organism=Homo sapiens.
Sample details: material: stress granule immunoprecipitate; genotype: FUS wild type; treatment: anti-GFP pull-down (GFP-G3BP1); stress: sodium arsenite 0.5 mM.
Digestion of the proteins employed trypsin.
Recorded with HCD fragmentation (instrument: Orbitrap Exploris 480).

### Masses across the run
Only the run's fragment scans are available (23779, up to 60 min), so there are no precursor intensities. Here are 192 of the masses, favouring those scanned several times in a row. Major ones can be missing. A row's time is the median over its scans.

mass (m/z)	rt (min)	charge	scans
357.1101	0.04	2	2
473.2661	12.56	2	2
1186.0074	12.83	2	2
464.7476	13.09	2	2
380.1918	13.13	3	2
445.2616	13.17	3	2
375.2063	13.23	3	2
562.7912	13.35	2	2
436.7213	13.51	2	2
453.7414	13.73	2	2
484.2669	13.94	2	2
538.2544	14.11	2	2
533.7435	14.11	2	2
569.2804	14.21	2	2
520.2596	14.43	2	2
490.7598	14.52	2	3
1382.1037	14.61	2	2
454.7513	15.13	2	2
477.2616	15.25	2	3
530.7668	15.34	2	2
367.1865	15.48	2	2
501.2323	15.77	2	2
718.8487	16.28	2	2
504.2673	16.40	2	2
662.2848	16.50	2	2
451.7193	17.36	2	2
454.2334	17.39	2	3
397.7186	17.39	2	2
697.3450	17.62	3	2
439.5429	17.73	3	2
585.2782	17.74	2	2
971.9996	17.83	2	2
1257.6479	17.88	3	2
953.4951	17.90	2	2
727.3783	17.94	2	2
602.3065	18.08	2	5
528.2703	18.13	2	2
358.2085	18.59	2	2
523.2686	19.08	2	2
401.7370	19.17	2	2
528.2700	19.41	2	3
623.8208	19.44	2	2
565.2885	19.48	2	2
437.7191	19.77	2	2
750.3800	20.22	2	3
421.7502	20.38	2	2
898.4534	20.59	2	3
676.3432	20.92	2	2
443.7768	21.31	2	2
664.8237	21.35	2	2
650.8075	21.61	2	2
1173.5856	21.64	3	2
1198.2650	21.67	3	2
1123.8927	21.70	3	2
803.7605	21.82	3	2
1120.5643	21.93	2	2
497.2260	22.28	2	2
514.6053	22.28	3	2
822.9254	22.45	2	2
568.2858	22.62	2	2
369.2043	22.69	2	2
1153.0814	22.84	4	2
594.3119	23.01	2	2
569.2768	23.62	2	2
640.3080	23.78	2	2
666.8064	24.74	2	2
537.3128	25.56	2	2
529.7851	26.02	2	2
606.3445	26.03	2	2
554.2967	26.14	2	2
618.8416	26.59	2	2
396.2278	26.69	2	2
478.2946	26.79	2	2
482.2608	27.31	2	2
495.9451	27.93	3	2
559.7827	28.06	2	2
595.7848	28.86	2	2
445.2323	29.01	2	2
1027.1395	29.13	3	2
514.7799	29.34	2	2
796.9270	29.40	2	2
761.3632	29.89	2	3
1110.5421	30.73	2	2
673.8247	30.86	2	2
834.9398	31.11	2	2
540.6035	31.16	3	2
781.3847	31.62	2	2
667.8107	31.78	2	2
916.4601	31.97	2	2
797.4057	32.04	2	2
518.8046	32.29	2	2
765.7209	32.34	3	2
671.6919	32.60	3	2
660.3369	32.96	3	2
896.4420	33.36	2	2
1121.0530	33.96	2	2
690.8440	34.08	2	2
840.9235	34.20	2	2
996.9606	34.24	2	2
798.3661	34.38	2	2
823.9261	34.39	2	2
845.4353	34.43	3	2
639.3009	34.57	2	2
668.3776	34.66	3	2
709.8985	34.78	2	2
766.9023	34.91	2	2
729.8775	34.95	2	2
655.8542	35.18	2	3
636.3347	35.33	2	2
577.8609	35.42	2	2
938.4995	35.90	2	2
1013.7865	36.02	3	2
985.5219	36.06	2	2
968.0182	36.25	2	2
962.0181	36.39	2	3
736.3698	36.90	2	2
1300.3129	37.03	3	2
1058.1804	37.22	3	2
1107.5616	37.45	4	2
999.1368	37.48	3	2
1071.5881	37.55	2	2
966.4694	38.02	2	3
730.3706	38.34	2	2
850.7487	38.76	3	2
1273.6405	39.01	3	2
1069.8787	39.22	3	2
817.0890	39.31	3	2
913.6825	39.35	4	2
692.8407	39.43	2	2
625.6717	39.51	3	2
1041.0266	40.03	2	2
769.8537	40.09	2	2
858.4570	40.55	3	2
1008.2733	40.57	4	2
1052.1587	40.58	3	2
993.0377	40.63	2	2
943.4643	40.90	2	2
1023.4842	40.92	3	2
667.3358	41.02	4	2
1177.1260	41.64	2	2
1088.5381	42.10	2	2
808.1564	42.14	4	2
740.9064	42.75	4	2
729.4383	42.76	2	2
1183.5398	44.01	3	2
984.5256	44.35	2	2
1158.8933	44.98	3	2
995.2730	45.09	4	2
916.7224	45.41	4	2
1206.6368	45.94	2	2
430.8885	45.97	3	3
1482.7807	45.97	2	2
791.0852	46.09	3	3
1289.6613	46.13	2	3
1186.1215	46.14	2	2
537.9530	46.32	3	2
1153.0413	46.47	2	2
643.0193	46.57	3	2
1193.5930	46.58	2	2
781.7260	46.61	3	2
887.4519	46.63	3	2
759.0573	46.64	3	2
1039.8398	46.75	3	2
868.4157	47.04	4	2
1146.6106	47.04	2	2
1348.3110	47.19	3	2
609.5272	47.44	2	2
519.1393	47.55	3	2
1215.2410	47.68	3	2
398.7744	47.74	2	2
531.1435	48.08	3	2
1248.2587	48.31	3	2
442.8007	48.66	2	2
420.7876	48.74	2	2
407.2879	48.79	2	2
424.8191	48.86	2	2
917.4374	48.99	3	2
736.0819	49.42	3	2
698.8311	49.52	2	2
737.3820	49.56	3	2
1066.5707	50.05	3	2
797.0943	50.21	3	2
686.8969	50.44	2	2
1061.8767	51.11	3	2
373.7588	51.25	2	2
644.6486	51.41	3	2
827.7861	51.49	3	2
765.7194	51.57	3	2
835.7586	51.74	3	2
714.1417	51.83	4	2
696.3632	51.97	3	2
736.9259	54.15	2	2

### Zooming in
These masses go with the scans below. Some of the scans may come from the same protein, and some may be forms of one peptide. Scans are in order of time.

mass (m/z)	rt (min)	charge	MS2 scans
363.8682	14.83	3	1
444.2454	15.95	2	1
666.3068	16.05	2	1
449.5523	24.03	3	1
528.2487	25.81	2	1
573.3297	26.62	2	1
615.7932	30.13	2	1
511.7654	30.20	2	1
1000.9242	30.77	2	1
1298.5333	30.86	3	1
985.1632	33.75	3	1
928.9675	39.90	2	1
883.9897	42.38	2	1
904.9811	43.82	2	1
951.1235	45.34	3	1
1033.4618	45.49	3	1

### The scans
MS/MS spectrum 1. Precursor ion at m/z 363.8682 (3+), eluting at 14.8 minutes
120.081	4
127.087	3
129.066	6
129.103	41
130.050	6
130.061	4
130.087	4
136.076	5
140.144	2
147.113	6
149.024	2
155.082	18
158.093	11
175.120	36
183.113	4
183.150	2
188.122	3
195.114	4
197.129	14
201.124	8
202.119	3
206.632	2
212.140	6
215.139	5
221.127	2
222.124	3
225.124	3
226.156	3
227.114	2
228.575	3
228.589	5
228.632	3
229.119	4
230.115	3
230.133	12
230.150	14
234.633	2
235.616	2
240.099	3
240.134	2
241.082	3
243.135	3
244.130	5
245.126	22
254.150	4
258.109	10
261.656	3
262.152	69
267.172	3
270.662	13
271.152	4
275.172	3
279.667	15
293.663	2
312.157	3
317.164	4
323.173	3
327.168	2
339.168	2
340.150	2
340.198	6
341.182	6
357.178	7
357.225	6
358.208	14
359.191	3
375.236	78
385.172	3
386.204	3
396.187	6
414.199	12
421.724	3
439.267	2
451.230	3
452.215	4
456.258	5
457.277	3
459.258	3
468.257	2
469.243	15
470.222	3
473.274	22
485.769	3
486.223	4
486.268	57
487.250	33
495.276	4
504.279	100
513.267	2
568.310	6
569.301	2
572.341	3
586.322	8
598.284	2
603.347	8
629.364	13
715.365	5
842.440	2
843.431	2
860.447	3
Peak identities: 175.12: y1; 262.15: y2; 375.24: y3; 188.12: y3^2; 504.28: y4; 603.35: y5; 860.45: y7; 230.15: b2; 358.21: b3; 487.25: b4; 244.13: b4^2; 586.32: b5; 293.66: b5^2; 715.37: b6; 158.09: y1-NH3; 245.13: y2-NH3; 357.23: y3-H2O; 486.27: y4-H2O; 842.44: y7-H2O; 843.43: y7-NH3; 421.72: y7-H2O^2; 485.77: y8-H2O^2; 212.14: b2-H2O; 340.20: b3-H2O; 341.18: b3-NH3; 469.24: b4-H2O; 470.22: b4-NH3; 235.62: b4-NH3^2; 568.31: b5-H2O; 569.30: b5-NH3; 459.26: a4; 183.11: IS-H2O internal; 201.12: IS internal; 215.14: EI-CO internal; 225.12: EI-H2O internal; 229.12: EV internal; 230.12: QE-CO internal; 240.10: QE-H2O internal; 243.14: EI internal; 258.11: QE internal; 339.17: QEV-H2O internal; 357.18: QEV internal; 386.20: KQE internal; 486.22: QEVE internal
Assignment: TKQEVEISR (very high, 99%)

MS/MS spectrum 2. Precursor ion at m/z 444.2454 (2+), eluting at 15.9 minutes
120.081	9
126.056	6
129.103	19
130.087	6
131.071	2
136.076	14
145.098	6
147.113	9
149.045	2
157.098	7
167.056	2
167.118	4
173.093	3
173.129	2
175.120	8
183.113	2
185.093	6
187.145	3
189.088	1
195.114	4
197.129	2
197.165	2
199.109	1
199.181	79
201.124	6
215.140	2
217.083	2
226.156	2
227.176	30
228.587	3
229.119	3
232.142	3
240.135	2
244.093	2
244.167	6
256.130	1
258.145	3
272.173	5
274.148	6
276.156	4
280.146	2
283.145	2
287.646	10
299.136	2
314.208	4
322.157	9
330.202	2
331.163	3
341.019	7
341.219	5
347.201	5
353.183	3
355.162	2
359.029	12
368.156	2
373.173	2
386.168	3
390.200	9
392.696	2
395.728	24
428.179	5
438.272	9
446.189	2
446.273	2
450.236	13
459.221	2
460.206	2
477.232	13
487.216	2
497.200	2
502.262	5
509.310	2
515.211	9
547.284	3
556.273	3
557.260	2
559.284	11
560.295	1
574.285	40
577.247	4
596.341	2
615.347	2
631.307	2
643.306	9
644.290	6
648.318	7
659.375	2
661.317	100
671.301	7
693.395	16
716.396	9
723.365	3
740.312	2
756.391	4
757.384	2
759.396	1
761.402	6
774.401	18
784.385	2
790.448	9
Peak identities: 147.11: y1; 276.16: y2; 390.20: y3; 477.23: y4; 574.29: y5; 287.65: y5^2; 661.32: y6; 331.16: y6^2; 774.40: y7; 227.18: b2; 314.21: b3; 129.10: y1-H2O; 130.09: y1-NH3; 258.15: y2-H2O; 373.17: y3-NH3; 459.22: y4-H2O; 460.21: y4-NH3; 556.27: y5-H2O; 557.26: y5-NH3; 643.31: y6-H2O; 644.29: y6-NH3; 322.16: y6-H2O^2; 756.39: y7-H2O; 723.37: b7-H2O; 199.18: a2; 157.10: SP-CO internal; 173.13: LS-CO internal; 183.11: LS-H2O internal; 185.09: SP internal; 201.12: LS internal; 244.09: NE internal; 299.14: PSN internal; 386.17: SPSN internal; 428.18: PSNE internal
Assignment: LLSPSNEK (very high, 99%)

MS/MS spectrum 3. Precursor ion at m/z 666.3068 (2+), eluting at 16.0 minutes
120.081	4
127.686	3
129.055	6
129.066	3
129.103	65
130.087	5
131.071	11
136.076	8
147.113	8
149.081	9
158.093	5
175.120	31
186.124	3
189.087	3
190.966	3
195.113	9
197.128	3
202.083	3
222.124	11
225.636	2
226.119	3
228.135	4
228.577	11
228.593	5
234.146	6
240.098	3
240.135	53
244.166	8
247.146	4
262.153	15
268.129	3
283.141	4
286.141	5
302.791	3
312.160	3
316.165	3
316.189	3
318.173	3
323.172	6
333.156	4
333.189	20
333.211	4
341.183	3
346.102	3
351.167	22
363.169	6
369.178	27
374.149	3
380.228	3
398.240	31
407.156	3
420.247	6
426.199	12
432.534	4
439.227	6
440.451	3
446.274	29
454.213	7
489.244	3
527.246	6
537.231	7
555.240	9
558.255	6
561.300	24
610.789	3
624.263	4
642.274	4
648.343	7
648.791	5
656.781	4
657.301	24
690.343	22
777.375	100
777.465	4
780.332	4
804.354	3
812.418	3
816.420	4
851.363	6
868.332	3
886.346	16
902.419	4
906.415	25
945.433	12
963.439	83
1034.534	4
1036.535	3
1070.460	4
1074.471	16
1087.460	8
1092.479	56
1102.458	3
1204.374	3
Peak identities: 175.12: y1; 262.15: y2; 333.19: y3; 446.27: y4; 561.30: y5; 690.34: y6; 777.38: y7; 906.42: y8; 963.44: y9; 1092.48: y10; 610.79: y11^2; 240.14: b2; 369.18: b3; 426.20: b4; 555.24: b5; 642.27: b6; 886.35: b8; 1070.46: b10; 158.09: y1-NH3; 316.17: y3-NH3; 945.43: y9-H2O; 1074.47: y10-H2O; 222.12: b2-H2O; 351.17: b3-H2O; 537.23: b5-H2O; 624.26: b6-H2O; 868.33: b8-H2O; 341.18: a3; 527.25: a5; 657.30: parent-H2O^2
Assignment: (-17.03)-QKEGESEDLASR (very high, 99%)

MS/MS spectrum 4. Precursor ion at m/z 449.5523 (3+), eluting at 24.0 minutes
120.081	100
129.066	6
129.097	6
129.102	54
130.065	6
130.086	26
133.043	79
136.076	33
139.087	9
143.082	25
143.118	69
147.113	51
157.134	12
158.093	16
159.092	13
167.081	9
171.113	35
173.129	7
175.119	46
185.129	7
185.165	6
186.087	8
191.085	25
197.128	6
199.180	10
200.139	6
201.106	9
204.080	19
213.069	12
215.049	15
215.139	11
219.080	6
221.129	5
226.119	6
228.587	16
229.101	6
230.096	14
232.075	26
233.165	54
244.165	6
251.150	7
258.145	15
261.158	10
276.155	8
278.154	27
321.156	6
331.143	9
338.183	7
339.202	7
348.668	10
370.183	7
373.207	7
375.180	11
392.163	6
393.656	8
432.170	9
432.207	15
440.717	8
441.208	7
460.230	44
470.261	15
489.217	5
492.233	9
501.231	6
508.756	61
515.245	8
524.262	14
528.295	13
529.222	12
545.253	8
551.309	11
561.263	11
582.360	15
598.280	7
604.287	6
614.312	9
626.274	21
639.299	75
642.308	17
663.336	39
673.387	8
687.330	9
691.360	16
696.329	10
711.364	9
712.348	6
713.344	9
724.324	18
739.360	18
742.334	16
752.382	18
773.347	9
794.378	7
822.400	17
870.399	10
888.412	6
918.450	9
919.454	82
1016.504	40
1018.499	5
Peak identities: 147.11: y1; 278.15: y2; 528.30: y4; 691.36: y5; 822.40: y6; 919.45: y7; 460.23: y7^2; 1016.50: y8; 508.76: y8^2; 171.11: b2; 331.14: b3; 129.10: y1-H2O; 130.09: y1-NH3; 143.12: a2; 392.16: PMY internal; 432.17: MYH internal; 489.22: PPMY internal; 529.22: PMYH internal; 545.25: MYHL internal; 626.27: PPMYH internal; 642.31: PMYHL internal; 739.36: PPMYHL internal; 773.35: PMYHLM internal; 133.04: imm C(cam); 136.08: imm Y
Assignment: VAC(+57.02)PPMYHLMK (very high, 99%)

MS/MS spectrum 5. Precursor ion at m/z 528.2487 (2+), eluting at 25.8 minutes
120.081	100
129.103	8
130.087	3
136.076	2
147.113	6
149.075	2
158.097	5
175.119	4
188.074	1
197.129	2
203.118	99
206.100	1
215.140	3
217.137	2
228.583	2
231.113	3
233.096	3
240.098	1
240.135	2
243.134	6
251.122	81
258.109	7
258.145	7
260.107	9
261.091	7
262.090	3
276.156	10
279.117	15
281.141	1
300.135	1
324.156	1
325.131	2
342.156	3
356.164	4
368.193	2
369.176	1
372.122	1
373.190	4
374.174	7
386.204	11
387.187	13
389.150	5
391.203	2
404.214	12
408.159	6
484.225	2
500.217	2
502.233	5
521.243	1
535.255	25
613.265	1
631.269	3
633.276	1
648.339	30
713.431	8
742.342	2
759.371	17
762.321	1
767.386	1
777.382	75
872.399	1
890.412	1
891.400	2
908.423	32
Peak identities: 147.11: y1; 276.16: y2; 404.21: y3; 535.26: y4; 648.34: y5; 777.38: y6; 908.42: y7; 279.12: b2; 408.16: b3; 521.24: b4; 129.10: y1-H2O; 130.09: y1-NH3; 258.15: y2-H2O; 386.20: y3-H2O; 387.19: y3-NH3; 759.37: y6-H2O; 890.41: y7-H2O; 891.40: y7-NH3; 251.12: a2; 215.14: EL-CO internal; 233.10: ME-CO internal; 240.10: QE-H2O internal; 243.13: EL internal; 258.11: QE internal; 260.11: MQ internal; 261.09: ME internal; 356.16: MEL-H2O internal; 373.19: LMQ internal; 374.17: MEL internal; 389.15: MQE internal; 502.23: ELMQ internal; 120.08: imm F
Assignment: FMELMQEK (very high, 99%)

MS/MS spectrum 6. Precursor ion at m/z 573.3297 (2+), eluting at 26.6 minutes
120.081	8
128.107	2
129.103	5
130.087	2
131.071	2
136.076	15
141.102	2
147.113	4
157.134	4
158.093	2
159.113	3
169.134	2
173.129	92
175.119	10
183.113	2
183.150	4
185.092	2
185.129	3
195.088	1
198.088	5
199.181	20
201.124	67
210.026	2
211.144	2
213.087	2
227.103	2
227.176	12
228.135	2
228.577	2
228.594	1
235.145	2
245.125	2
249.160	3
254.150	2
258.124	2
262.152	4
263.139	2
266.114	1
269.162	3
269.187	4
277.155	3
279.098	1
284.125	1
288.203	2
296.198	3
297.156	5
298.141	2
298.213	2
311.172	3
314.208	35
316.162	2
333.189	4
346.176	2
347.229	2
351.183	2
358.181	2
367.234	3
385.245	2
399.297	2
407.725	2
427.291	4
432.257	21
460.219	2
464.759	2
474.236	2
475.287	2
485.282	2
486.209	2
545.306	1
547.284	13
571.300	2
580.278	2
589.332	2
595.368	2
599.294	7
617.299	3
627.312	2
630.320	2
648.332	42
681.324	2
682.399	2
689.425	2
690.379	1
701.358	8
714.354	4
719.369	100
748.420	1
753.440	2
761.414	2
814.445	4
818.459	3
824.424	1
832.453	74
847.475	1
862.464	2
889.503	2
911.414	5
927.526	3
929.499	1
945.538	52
Peak identities: 175.12: y1; 262.15: y2; 333.19: y3; 432.26: y4; 547.28: y5; 648.33: y6; 719.37: y7; 832.45: y8; 945.54: y9; 201.12: b2; 314.21: b3; 427.29: b4; 158.09: y1-NH3; 245.13: y2-NH3; 316.16: y3-NH3; 630.32: y6-H2O; 701.36: y7-H2O; 351.18: y7-H2O^2; 814.45: y8-H2O; 407.73: y8-H2O^2; 927.53: y9-H2O; 464.76: y9-NH3^2; 183.11: b2-H2O; 296.20: b3-H2O; 173.13: a2; 399.30: a4; 157.13: LA-CO internal; 185.13: LA internal; 199.18: IL-CO internal; 227.18: IL internal; 298.21: LLA internal
Assignment: SILLATDVASR (very high, 99%)

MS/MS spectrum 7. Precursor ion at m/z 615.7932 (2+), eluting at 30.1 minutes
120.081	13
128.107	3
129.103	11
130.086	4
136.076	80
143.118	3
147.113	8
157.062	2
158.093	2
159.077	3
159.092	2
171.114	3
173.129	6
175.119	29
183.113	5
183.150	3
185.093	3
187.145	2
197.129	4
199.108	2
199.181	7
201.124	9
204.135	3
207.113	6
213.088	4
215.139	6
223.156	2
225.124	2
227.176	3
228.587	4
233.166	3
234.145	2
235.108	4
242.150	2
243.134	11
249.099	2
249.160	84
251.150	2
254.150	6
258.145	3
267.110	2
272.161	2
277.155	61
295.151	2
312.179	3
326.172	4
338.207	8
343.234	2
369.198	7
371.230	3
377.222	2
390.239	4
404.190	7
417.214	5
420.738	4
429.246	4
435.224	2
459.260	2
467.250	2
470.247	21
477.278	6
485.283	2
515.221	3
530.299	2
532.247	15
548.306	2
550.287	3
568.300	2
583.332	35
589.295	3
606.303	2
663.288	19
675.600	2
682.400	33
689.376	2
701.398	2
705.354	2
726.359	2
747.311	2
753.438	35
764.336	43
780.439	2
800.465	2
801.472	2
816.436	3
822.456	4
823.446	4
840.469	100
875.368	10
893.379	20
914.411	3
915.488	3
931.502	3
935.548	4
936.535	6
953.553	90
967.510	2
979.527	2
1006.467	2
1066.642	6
Peak identities: 175.12: y1; 404.19: y3; 532.25: y4; 663.29: y5; 764.34: y6; 893.38: y7; 1006.47: y8; 225.12: b2; 338.21: b3; 467.25: b4; 568.30: b5; 158.09: y1-NH3; 515.22: y4-NH3; 747.31: y6-NH3; 875.37: y7-H2O; 207.11: b2-H2O; 550.29: b5-H2O; 197.13: a2
Assignment: (-17.03)-QILETMQNDR (very high, 99%)
Another precursor seems to contribute: YLLSAVLTGHR, 2+, precursor 615.35. Ions: 277.16: b2; 312.18: y2; 369.20: y3; 390.24: b3; 470.25: y4; 548.31: b5; 583.33: y5; 682.40: y6; 753.44: y7; 840.47: y8; 953.55: y9; 1066.64: y10

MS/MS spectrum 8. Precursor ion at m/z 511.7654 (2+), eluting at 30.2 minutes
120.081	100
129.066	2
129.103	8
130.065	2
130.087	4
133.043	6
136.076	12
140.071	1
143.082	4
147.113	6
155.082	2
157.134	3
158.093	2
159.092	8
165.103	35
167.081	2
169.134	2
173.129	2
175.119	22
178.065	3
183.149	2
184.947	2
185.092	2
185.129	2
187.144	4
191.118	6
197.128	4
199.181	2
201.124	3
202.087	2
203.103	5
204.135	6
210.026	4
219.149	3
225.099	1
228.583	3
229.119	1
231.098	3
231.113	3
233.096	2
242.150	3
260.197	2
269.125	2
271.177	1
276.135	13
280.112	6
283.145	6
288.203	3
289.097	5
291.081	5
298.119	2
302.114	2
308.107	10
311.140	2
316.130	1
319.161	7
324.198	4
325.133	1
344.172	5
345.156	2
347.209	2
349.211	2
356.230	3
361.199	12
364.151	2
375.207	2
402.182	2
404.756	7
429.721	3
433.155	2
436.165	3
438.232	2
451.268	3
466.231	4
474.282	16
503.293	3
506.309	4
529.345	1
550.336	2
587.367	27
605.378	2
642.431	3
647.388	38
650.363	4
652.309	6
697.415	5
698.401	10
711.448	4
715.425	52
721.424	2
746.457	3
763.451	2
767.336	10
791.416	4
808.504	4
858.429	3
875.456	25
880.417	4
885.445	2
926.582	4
Peak identities: 175.12: y1; 361.20: y2; 474.28: y3; 587.37: y4; 715.43: y5; 875.46: y6; 438.23: y6^2; 308.11: b2; 436.17: b3; 158.09: y1-NH3; 344.17: y2-NH3; 698.40: y5-NH3; 858.43: y6-NH3; 429.72: y6-NH3^2; 280.11: a2; 242.15: QL internal; 289.10: C(+57.02)Q internal; 402.18: C(+57.02)QL internal; 120.08: imm F; 133.04: imm C(cam); 159.09: imm W
Assignment: FC(+57.02)QLLWR (very high, 99%)

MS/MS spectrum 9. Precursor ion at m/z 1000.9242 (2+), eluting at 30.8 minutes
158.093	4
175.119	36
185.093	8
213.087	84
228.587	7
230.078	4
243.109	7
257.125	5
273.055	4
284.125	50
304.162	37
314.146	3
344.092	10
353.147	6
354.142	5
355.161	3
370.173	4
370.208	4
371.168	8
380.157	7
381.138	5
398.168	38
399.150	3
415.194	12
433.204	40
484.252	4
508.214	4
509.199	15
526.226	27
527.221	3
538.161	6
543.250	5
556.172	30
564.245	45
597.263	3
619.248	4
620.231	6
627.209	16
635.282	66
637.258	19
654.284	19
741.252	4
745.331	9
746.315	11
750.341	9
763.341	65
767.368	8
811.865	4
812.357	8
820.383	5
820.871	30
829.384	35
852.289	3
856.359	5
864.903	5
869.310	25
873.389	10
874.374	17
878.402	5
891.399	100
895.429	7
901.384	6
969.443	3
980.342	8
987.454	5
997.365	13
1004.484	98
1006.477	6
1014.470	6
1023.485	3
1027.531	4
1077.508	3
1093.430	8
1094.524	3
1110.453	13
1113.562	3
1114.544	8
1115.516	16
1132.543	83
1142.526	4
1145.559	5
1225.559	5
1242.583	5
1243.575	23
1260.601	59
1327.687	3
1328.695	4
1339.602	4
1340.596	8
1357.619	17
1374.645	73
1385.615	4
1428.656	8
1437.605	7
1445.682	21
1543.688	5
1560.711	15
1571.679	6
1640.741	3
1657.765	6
Peak identities: 175.12: y1; 304.16: y2; 433.20: y3; 564.25: y4; 635.28: y5; 763.34: y6; 891.40: y7; 1004.48: y8; 1132.54: y9; 1260.60: y10; 1374.65: y11; 1445.68: y12; 1560.71: y13; 1657.77: y14; 829.38: y14^2; 864.90: y15^2; 273.06: b2; 344.09: b3; 556.17: b5; 627.21: b6; 741.25: b7; 869.31: b8; 997.37: b9; 1110.45: b10; 1437.61: b13; 158.09: y1-NH3; 415.19: y3-H2O; 745.33: y6-H2O; 746.32: y6-NH3; 873.39: y7-H2O; 874.37: y7-NH3; 987.45: y8-NH3; 1115.52: y9-NH3; 1242.58: y10-H2O; 1243.58: y10-NH3; 1357.62: y11-NH3; 1428.66: y12-NH3; 1543.69: y13-NH3; 1640.74: y14-NH3; 820.38: y14-H2O^2; 820.87: y14-NH3^2; 538.16: b5-H2O; 852.29: b8-NH3; 980.34: b9-NH3; 1093.43: b10-NH3; 185.09: PD-CO internal; 213.09: PD internal; 243.11: NQ internal; 257.13: QQ internal; 284.13: APD internal; 314.15: ANQ internal; 355.16: APDA internal; 370.21: QQL internal; 371.17: NQQ internal; 398.17: PDAN internal; 484.25: NQQL internal; 526.23: PDANQ internal; 654.28: PDANQQ internal
Assignment: C(+39.99)EAPDANQQLQQAMEER (moderate, 75%)

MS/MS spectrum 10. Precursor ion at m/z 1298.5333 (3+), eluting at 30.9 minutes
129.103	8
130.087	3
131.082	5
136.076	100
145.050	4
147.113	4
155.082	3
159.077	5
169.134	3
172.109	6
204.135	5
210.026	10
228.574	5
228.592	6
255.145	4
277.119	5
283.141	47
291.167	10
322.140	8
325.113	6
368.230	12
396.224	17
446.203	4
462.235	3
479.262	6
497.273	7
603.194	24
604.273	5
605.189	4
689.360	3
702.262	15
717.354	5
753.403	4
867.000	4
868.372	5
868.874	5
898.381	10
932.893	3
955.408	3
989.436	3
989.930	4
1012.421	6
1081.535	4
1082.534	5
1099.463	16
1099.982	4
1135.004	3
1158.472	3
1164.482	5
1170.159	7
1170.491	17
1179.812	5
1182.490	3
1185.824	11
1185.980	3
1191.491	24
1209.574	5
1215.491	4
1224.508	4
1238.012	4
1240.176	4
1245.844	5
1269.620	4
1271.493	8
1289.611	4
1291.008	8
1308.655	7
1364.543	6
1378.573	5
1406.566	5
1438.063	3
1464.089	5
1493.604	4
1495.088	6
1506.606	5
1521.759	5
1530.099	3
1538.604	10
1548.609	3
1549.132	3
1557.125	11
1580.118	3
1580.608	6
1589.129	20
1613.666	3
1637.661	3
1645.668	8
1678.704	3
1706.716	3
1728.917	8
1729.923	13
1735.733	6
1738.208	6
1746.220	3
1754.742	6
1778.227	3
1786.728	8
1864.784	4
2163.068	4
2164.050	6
Peak identities: none made
Assignment: unidentified

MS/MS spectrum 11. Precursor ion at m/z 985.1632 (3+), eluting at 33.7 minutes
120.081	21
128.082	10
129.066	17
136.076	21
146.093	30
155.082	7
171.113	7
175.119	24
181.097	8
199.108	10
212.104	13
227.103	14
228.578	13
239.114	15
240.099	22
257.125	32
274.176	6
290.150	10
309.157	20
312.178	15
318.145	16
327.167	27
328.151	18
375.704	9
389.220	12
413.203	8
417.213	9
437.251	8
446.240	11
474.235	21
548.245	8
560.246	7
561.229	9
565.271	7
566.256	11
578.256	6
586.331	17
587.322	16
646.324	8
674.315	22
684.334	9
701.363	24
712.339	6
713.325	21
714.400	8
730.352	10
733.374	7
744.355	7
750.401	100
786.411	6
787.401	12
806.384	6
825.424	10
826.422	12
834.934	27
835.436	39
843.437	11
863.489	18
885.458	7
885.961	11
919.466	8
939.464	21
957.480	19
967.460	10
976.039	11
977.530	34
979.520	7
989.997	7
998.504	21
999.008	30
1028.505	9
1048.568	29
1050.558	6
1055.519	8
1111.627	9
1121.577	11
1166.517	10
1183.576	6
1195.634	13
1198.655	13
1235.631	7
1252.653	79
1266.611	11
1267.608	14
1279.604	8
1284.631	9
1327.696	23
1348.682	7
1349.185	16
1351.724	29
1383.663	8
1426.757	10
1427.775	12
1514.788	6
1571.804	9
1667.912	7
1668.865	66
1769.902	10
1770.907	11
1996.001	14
Peak identities: none made
Assignment: unassigned

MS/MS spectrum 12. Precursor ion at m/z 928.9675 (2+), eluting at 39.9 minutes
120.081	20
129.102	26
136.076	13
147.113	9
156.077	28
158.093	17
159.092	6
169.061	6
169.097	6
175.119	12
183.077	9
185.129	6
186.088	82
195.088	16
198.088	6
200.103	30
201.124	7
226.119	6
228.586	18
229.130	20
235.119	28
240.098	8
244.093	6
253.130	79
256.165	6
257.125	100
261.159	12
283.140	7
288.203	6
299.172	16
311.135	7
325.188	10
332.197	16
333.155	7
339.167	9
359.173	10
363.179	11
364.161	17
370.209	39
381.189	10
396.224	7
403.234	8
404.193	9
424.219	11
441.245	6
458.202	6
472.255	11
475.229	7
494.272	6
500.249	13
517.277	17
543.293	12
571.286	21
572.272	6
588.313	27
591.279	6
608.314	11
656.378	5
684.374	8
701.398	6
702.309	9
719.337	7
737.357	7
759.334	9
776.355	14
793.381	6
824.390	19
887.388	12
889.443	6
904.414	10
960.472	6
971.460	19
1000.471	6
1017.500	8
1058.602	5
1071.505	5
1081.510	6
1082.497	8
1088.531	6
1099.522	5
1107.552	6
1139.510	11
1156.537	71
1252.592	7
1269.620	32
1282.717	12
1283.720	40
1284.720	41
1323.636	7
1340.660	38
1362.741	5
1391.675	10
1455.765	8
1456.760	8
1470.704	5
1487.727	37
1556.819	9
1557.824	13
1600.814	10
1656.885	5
Peak identities: 156.08: y1; 253.13: y2; 381.19: y3; 494.27: y4; 608.31: y5; 737.36: y6; 824.39: y7; 971.46: y8; 1099.52: y9; 1156.54: y10; 1269.62: y11; 1340.66: y12; 1487.73: y13; 1600.81: y14; 186.09: b2; 257.13: b3; 370.21: b4; 517.28: b5; 588.31: b6; 701.40: b7; 235.12: y2-H2O; 363.18: y3-H2O; 364.16: y3-NH3; 1081.51: y9-H2O; 1082.50: y9-NH3; 1139.51: y10-NH3; 1252.59: y11-NH3; 1323.64: y12-NH3; 1470.70: y13-NH3; 169.06: b2-NH3; 240.10: b3-NH3; 500.25: b5-NH3; 571.29: b6-NH3; 684.37: b7-NH3; 158.09: a2; 229.13: a3; 185.13: AL internal; 226.12: QP internal; 244.09: EN internal; 256.17: AAL internal; 261.16: LF internal; 299.17: LGQ internal; 332.20: ALF internal; 333.16: GQF internal; 403.23: AALF internal; 120.08: imm F
Assignment: NAALFALGQFSENLQPH (very high, 99%)

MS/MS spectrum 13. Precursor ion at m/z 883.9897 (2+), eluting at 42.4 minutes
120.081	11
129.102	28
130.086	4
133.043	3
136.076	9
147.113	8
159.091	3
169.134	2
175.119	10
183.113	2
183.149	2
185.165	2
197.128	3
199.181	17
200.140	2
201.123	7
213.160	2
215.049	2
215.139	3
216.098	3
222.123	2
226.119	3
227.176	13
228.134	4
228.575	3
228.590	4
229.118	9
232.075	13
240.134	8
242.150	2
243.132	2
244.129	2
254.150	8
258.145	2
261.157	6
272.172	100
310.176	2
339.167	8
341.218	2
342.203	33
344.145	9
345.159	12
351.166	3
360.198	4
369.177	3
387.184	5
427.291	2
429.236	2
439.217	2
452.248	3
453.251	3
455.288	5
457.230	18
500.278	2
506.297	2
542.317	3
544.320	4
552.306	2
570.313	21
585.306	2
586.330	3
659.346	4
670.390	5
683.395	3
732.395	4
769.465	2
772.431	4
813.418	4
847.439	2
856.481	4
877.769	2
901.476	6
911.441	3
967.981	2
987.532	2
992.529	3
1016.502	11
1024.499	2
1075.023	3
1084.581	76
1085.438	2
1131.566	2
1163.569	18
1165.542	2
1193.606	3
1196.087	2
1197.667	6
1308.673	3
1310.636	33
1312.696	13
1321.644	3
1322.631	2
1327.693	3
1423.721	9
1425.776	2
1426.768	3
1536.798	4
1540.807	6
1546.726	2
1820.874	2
Peak identities: 175.12: y1; 272.17: y2; 500.28: y4; 670.39: y6; 769.47: y7; 856.48: y8; 987.53: y9; 1084.58: y10; 1197.67: y11; 1312.70: y12; 1425.78: y13; 1540.81: y14; 227.18: b2; 342.20: b3; 455.29: b4; 570.31: b5; 683.40: b6; 552.31: b5-H2O; 199.18: a2; 427.29: a4; 542.32: a5; 201.12: LD-CO internal; 226.12: SVG-H2O internal; 229.12: LD internal; 244.13: SVG internal; 344.15: DID internal; 457.23: LDID internal; 585.31: PMSVGI internal; 1426.77: y13 M+1
Assignment: ILDIDIPMSVGIIDPR (very high, 99%)

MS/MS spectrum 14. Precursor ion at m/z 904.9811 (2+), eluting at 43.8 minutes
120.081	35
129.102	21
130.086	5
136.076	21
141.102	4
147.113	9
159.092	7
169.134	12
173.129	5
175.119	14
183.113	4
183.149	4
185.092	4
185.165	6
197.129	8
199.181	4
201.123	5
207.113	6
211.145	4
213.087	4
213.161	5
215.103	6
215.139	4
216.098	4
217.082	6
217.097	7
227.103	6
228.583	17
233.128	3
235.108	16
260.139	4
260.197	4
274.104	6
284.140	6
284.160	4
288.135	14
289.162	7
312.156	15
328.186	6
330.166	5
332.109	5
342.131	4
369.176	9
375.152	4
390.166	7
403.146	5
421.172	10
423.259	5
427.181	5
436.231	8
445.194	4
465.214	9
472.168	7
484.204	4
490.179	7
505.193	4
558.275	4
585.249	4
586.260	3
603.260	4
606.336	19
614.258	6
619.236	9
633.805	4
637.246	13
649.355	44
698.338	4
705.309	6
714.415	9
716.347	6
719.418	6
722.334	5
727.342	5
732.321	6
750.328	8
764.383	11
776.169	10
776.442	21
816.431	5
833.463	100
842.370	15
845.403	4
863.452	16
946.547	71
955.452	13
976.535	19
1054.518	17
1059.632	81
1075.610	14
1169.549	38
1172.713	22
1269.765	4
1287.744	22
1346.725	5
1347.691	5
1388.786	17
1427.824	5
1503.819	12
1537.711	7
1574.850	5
Peak identities: 175.12: y1; 289.16: y3; 436.23: y4; 606.34: y6; 719.42: y7; 776.44: y8; 833.46: y9; 946.55: y10; 1059.63: y11; 1172.71: y12; 1287.74: y13; 1388.79: y14; 1503.82: y15; 1574.85: y16; 235.11: b2; 421.17: b4; 637.25: b6; 750.33: b7; 816.43: y9-NH3; 217.10: b2-H2O; 288.14: b3-H2O; 619.24: b6-H2O; 732.32: b7-H2O; 845.40: b8-H2O; 207.11: a2; 722.33: a7; 217.08: DT internal; 274.10: SAD internal; 312.16: TDI-H2O internal; 330.17: TDI internal; 332.11: DTD internal; 375.15: SADT internal; 403.15: ADTD internal; 445.19: DTDI internal; 120.08: imm F
Assignment: FSADTDILLGGLGLFGGR (very high, 99%)

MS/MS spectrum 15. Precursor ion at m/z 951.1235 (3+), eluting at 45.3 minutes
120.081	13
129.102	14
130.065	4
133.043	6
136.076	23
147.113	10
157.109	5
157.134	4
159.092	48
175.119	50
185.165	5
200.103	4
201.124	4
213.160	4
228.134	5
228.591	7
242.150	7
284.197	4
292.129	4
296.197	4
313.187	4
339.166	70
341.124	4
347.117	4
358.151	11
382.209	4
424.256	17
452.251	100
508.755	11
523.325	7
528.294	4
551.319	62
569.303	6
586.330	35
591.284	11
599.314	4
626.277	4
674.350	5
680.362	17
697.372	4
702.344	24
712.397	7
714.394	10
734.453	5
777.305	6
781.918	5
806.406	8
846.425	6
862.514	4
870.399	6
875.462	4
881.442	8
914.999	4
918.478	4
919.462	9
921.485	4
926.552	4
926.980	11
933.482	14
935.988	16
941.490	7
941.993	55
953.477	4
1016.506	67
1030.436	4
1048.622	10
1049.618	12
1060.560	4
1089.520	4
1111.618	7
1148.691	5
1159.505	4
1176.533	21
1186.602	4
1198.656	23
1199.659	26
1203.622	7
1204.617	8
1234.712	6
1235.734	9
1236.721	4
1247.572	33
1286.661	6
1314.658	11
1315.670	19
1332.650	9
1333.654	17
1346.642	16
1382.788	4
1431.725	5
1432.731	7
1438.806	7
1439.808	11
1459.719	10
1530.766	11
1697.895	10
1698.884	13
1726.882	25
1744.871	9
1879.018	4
Against scan 4, this peptide measures about 1504.71 Da heavier. Shared peaks include scan 4's y1, y4, y7, y8 and y8^2.
Peak identities: 147.11: y1; 528.29: y4; 919.46: y7; 1016.51: y8; 508.76: y8^2; 1176.53: y9; 1247.57: y10; 1346.64: y11; 1459.72: y12; 1530.77: y13; 358.15: b3; 129.10: y1-H2O; 1159.51: y9-NH3; 341.12: b3-NH3; 777.31: b6-NH3; 284.20: ALV internal; 313.19: LQA internal; 626.28: PPMYH internal; 133.04: imm C(cam); 136.08: imm Y; 159.09: imm W
Assignment: GNWC(+57.02)YINATLQALVAC(+57.02)PPMYHLMK (high, 90%)

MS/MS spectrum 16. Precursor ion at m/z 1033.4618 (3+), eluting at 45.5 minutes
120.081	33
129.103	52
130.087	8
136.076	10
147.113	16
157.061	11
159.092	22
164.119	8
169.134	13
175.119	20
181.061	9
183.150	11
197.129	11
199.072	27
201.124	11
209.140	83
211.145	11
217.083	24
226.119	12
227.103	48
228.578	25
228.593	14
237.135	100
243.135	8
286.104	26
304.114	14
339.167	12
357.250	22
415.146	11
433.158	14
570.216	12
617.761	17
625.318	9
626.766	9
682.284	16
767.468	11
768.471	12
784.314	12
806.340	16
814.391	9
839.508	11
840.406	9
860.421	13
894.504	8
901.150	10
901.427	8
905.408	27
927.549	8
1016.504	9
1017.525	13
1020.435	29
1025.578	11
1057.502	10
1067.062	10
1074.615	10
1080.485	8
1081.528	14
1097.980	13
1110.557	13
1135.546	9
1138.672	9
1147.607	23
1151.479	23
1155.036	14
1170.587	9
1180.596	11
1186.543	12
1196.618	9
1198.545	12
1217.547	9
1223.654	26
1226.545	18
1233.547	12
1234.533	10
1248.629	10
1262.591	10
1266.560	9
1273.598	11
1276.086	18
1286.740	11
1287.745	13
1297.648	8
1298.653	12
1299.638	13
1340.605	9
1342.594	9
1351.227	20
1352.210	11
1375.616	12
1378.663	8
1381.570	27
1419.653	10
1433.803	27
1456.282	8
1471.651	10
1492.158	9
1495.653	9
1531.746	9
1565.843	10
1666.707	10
Peak identities: 237.14: b2; 806.34: b7; 905.41: b8; 1020.44: b9; 1151.48: b10; 626.77: b11^2; 1381.57: b12; 1666.71: b15; 1097.98: b19^2; 1226.55: b22^2; 1276.09: b23^2; 1340.61: b24^2; 1492.16: b27^2; 227.10: y2-H2O; 617.76: b11-H2O^2; 682.28: b12-H2O^2; 1217.55: b22-H2O^2; 1375.62: b25-NH3^2; 209.14: a2; 286.10: ESS-H2O internal; 304.11: ESS internal; 433.16: ESSE internal; 570.22: PNNED internal; 120.08: imm F
Assignment: HVPNNEDVDMTELGDLFMHLSGVESSEP (high, 90%)

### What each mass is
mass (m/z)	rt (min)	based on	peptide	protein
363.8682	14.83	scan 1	TKQEVEISR	USP10
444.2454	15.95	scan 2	LLSPSNEK	USP10
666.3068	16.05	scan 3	(-17.03)-QKEGESEDLASR	GOLGA2
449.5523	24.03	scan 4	VAC(+57.02)PPMYHLMK	USP10
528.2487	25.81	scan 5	FMELMQEK	GOLGA2
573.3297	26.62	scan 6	SILLATDVASR	DDX47
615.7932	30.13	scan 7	(-17.03)-QILETMQNDR	GOLGA2
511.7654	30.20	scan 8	FC(+57.02)QLLWR	EIF3B
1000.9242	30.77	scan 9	C(+39.99)EAPDANQQLQQAMEER (uncertain)	GOLGA2, if the peptide is right
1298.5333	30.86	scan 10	unknown	-
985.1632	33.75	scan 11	unknown	-
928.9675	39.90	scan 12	NAALFALGQFSENLQPH	IPO4
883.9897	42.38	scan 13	ILDIDIPMSVGIIDPR	TFCP2
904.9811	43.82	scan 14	FSADTDILLGGLGLFGGR	MYCBP2
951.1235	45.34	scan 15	GNWC(+57.02)YINATLQALVAC(+57.02)PPMYHLMK	USP10
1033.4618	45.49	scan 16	HVPNNEDVDMTELGDLFMHLSGVESSEP	MKRN2

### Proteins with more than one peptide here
- Scans 1, 2, 4 and 15: 4 peptides of Ubiquitin carboxyl-terminal hydrolase 10 (USP10, Q14694). These scans cover residues 421-444, 545-552 and 663-671 of its 798 residues.
- Scans 3, 5 and 7: 3 peptides of Golgin subfamily A member 2 (GOLGA2, Q08379). These scans cover residues 246-257, 523-532 and 812-819 of its 1002 residues. Scan 9 may belong here too.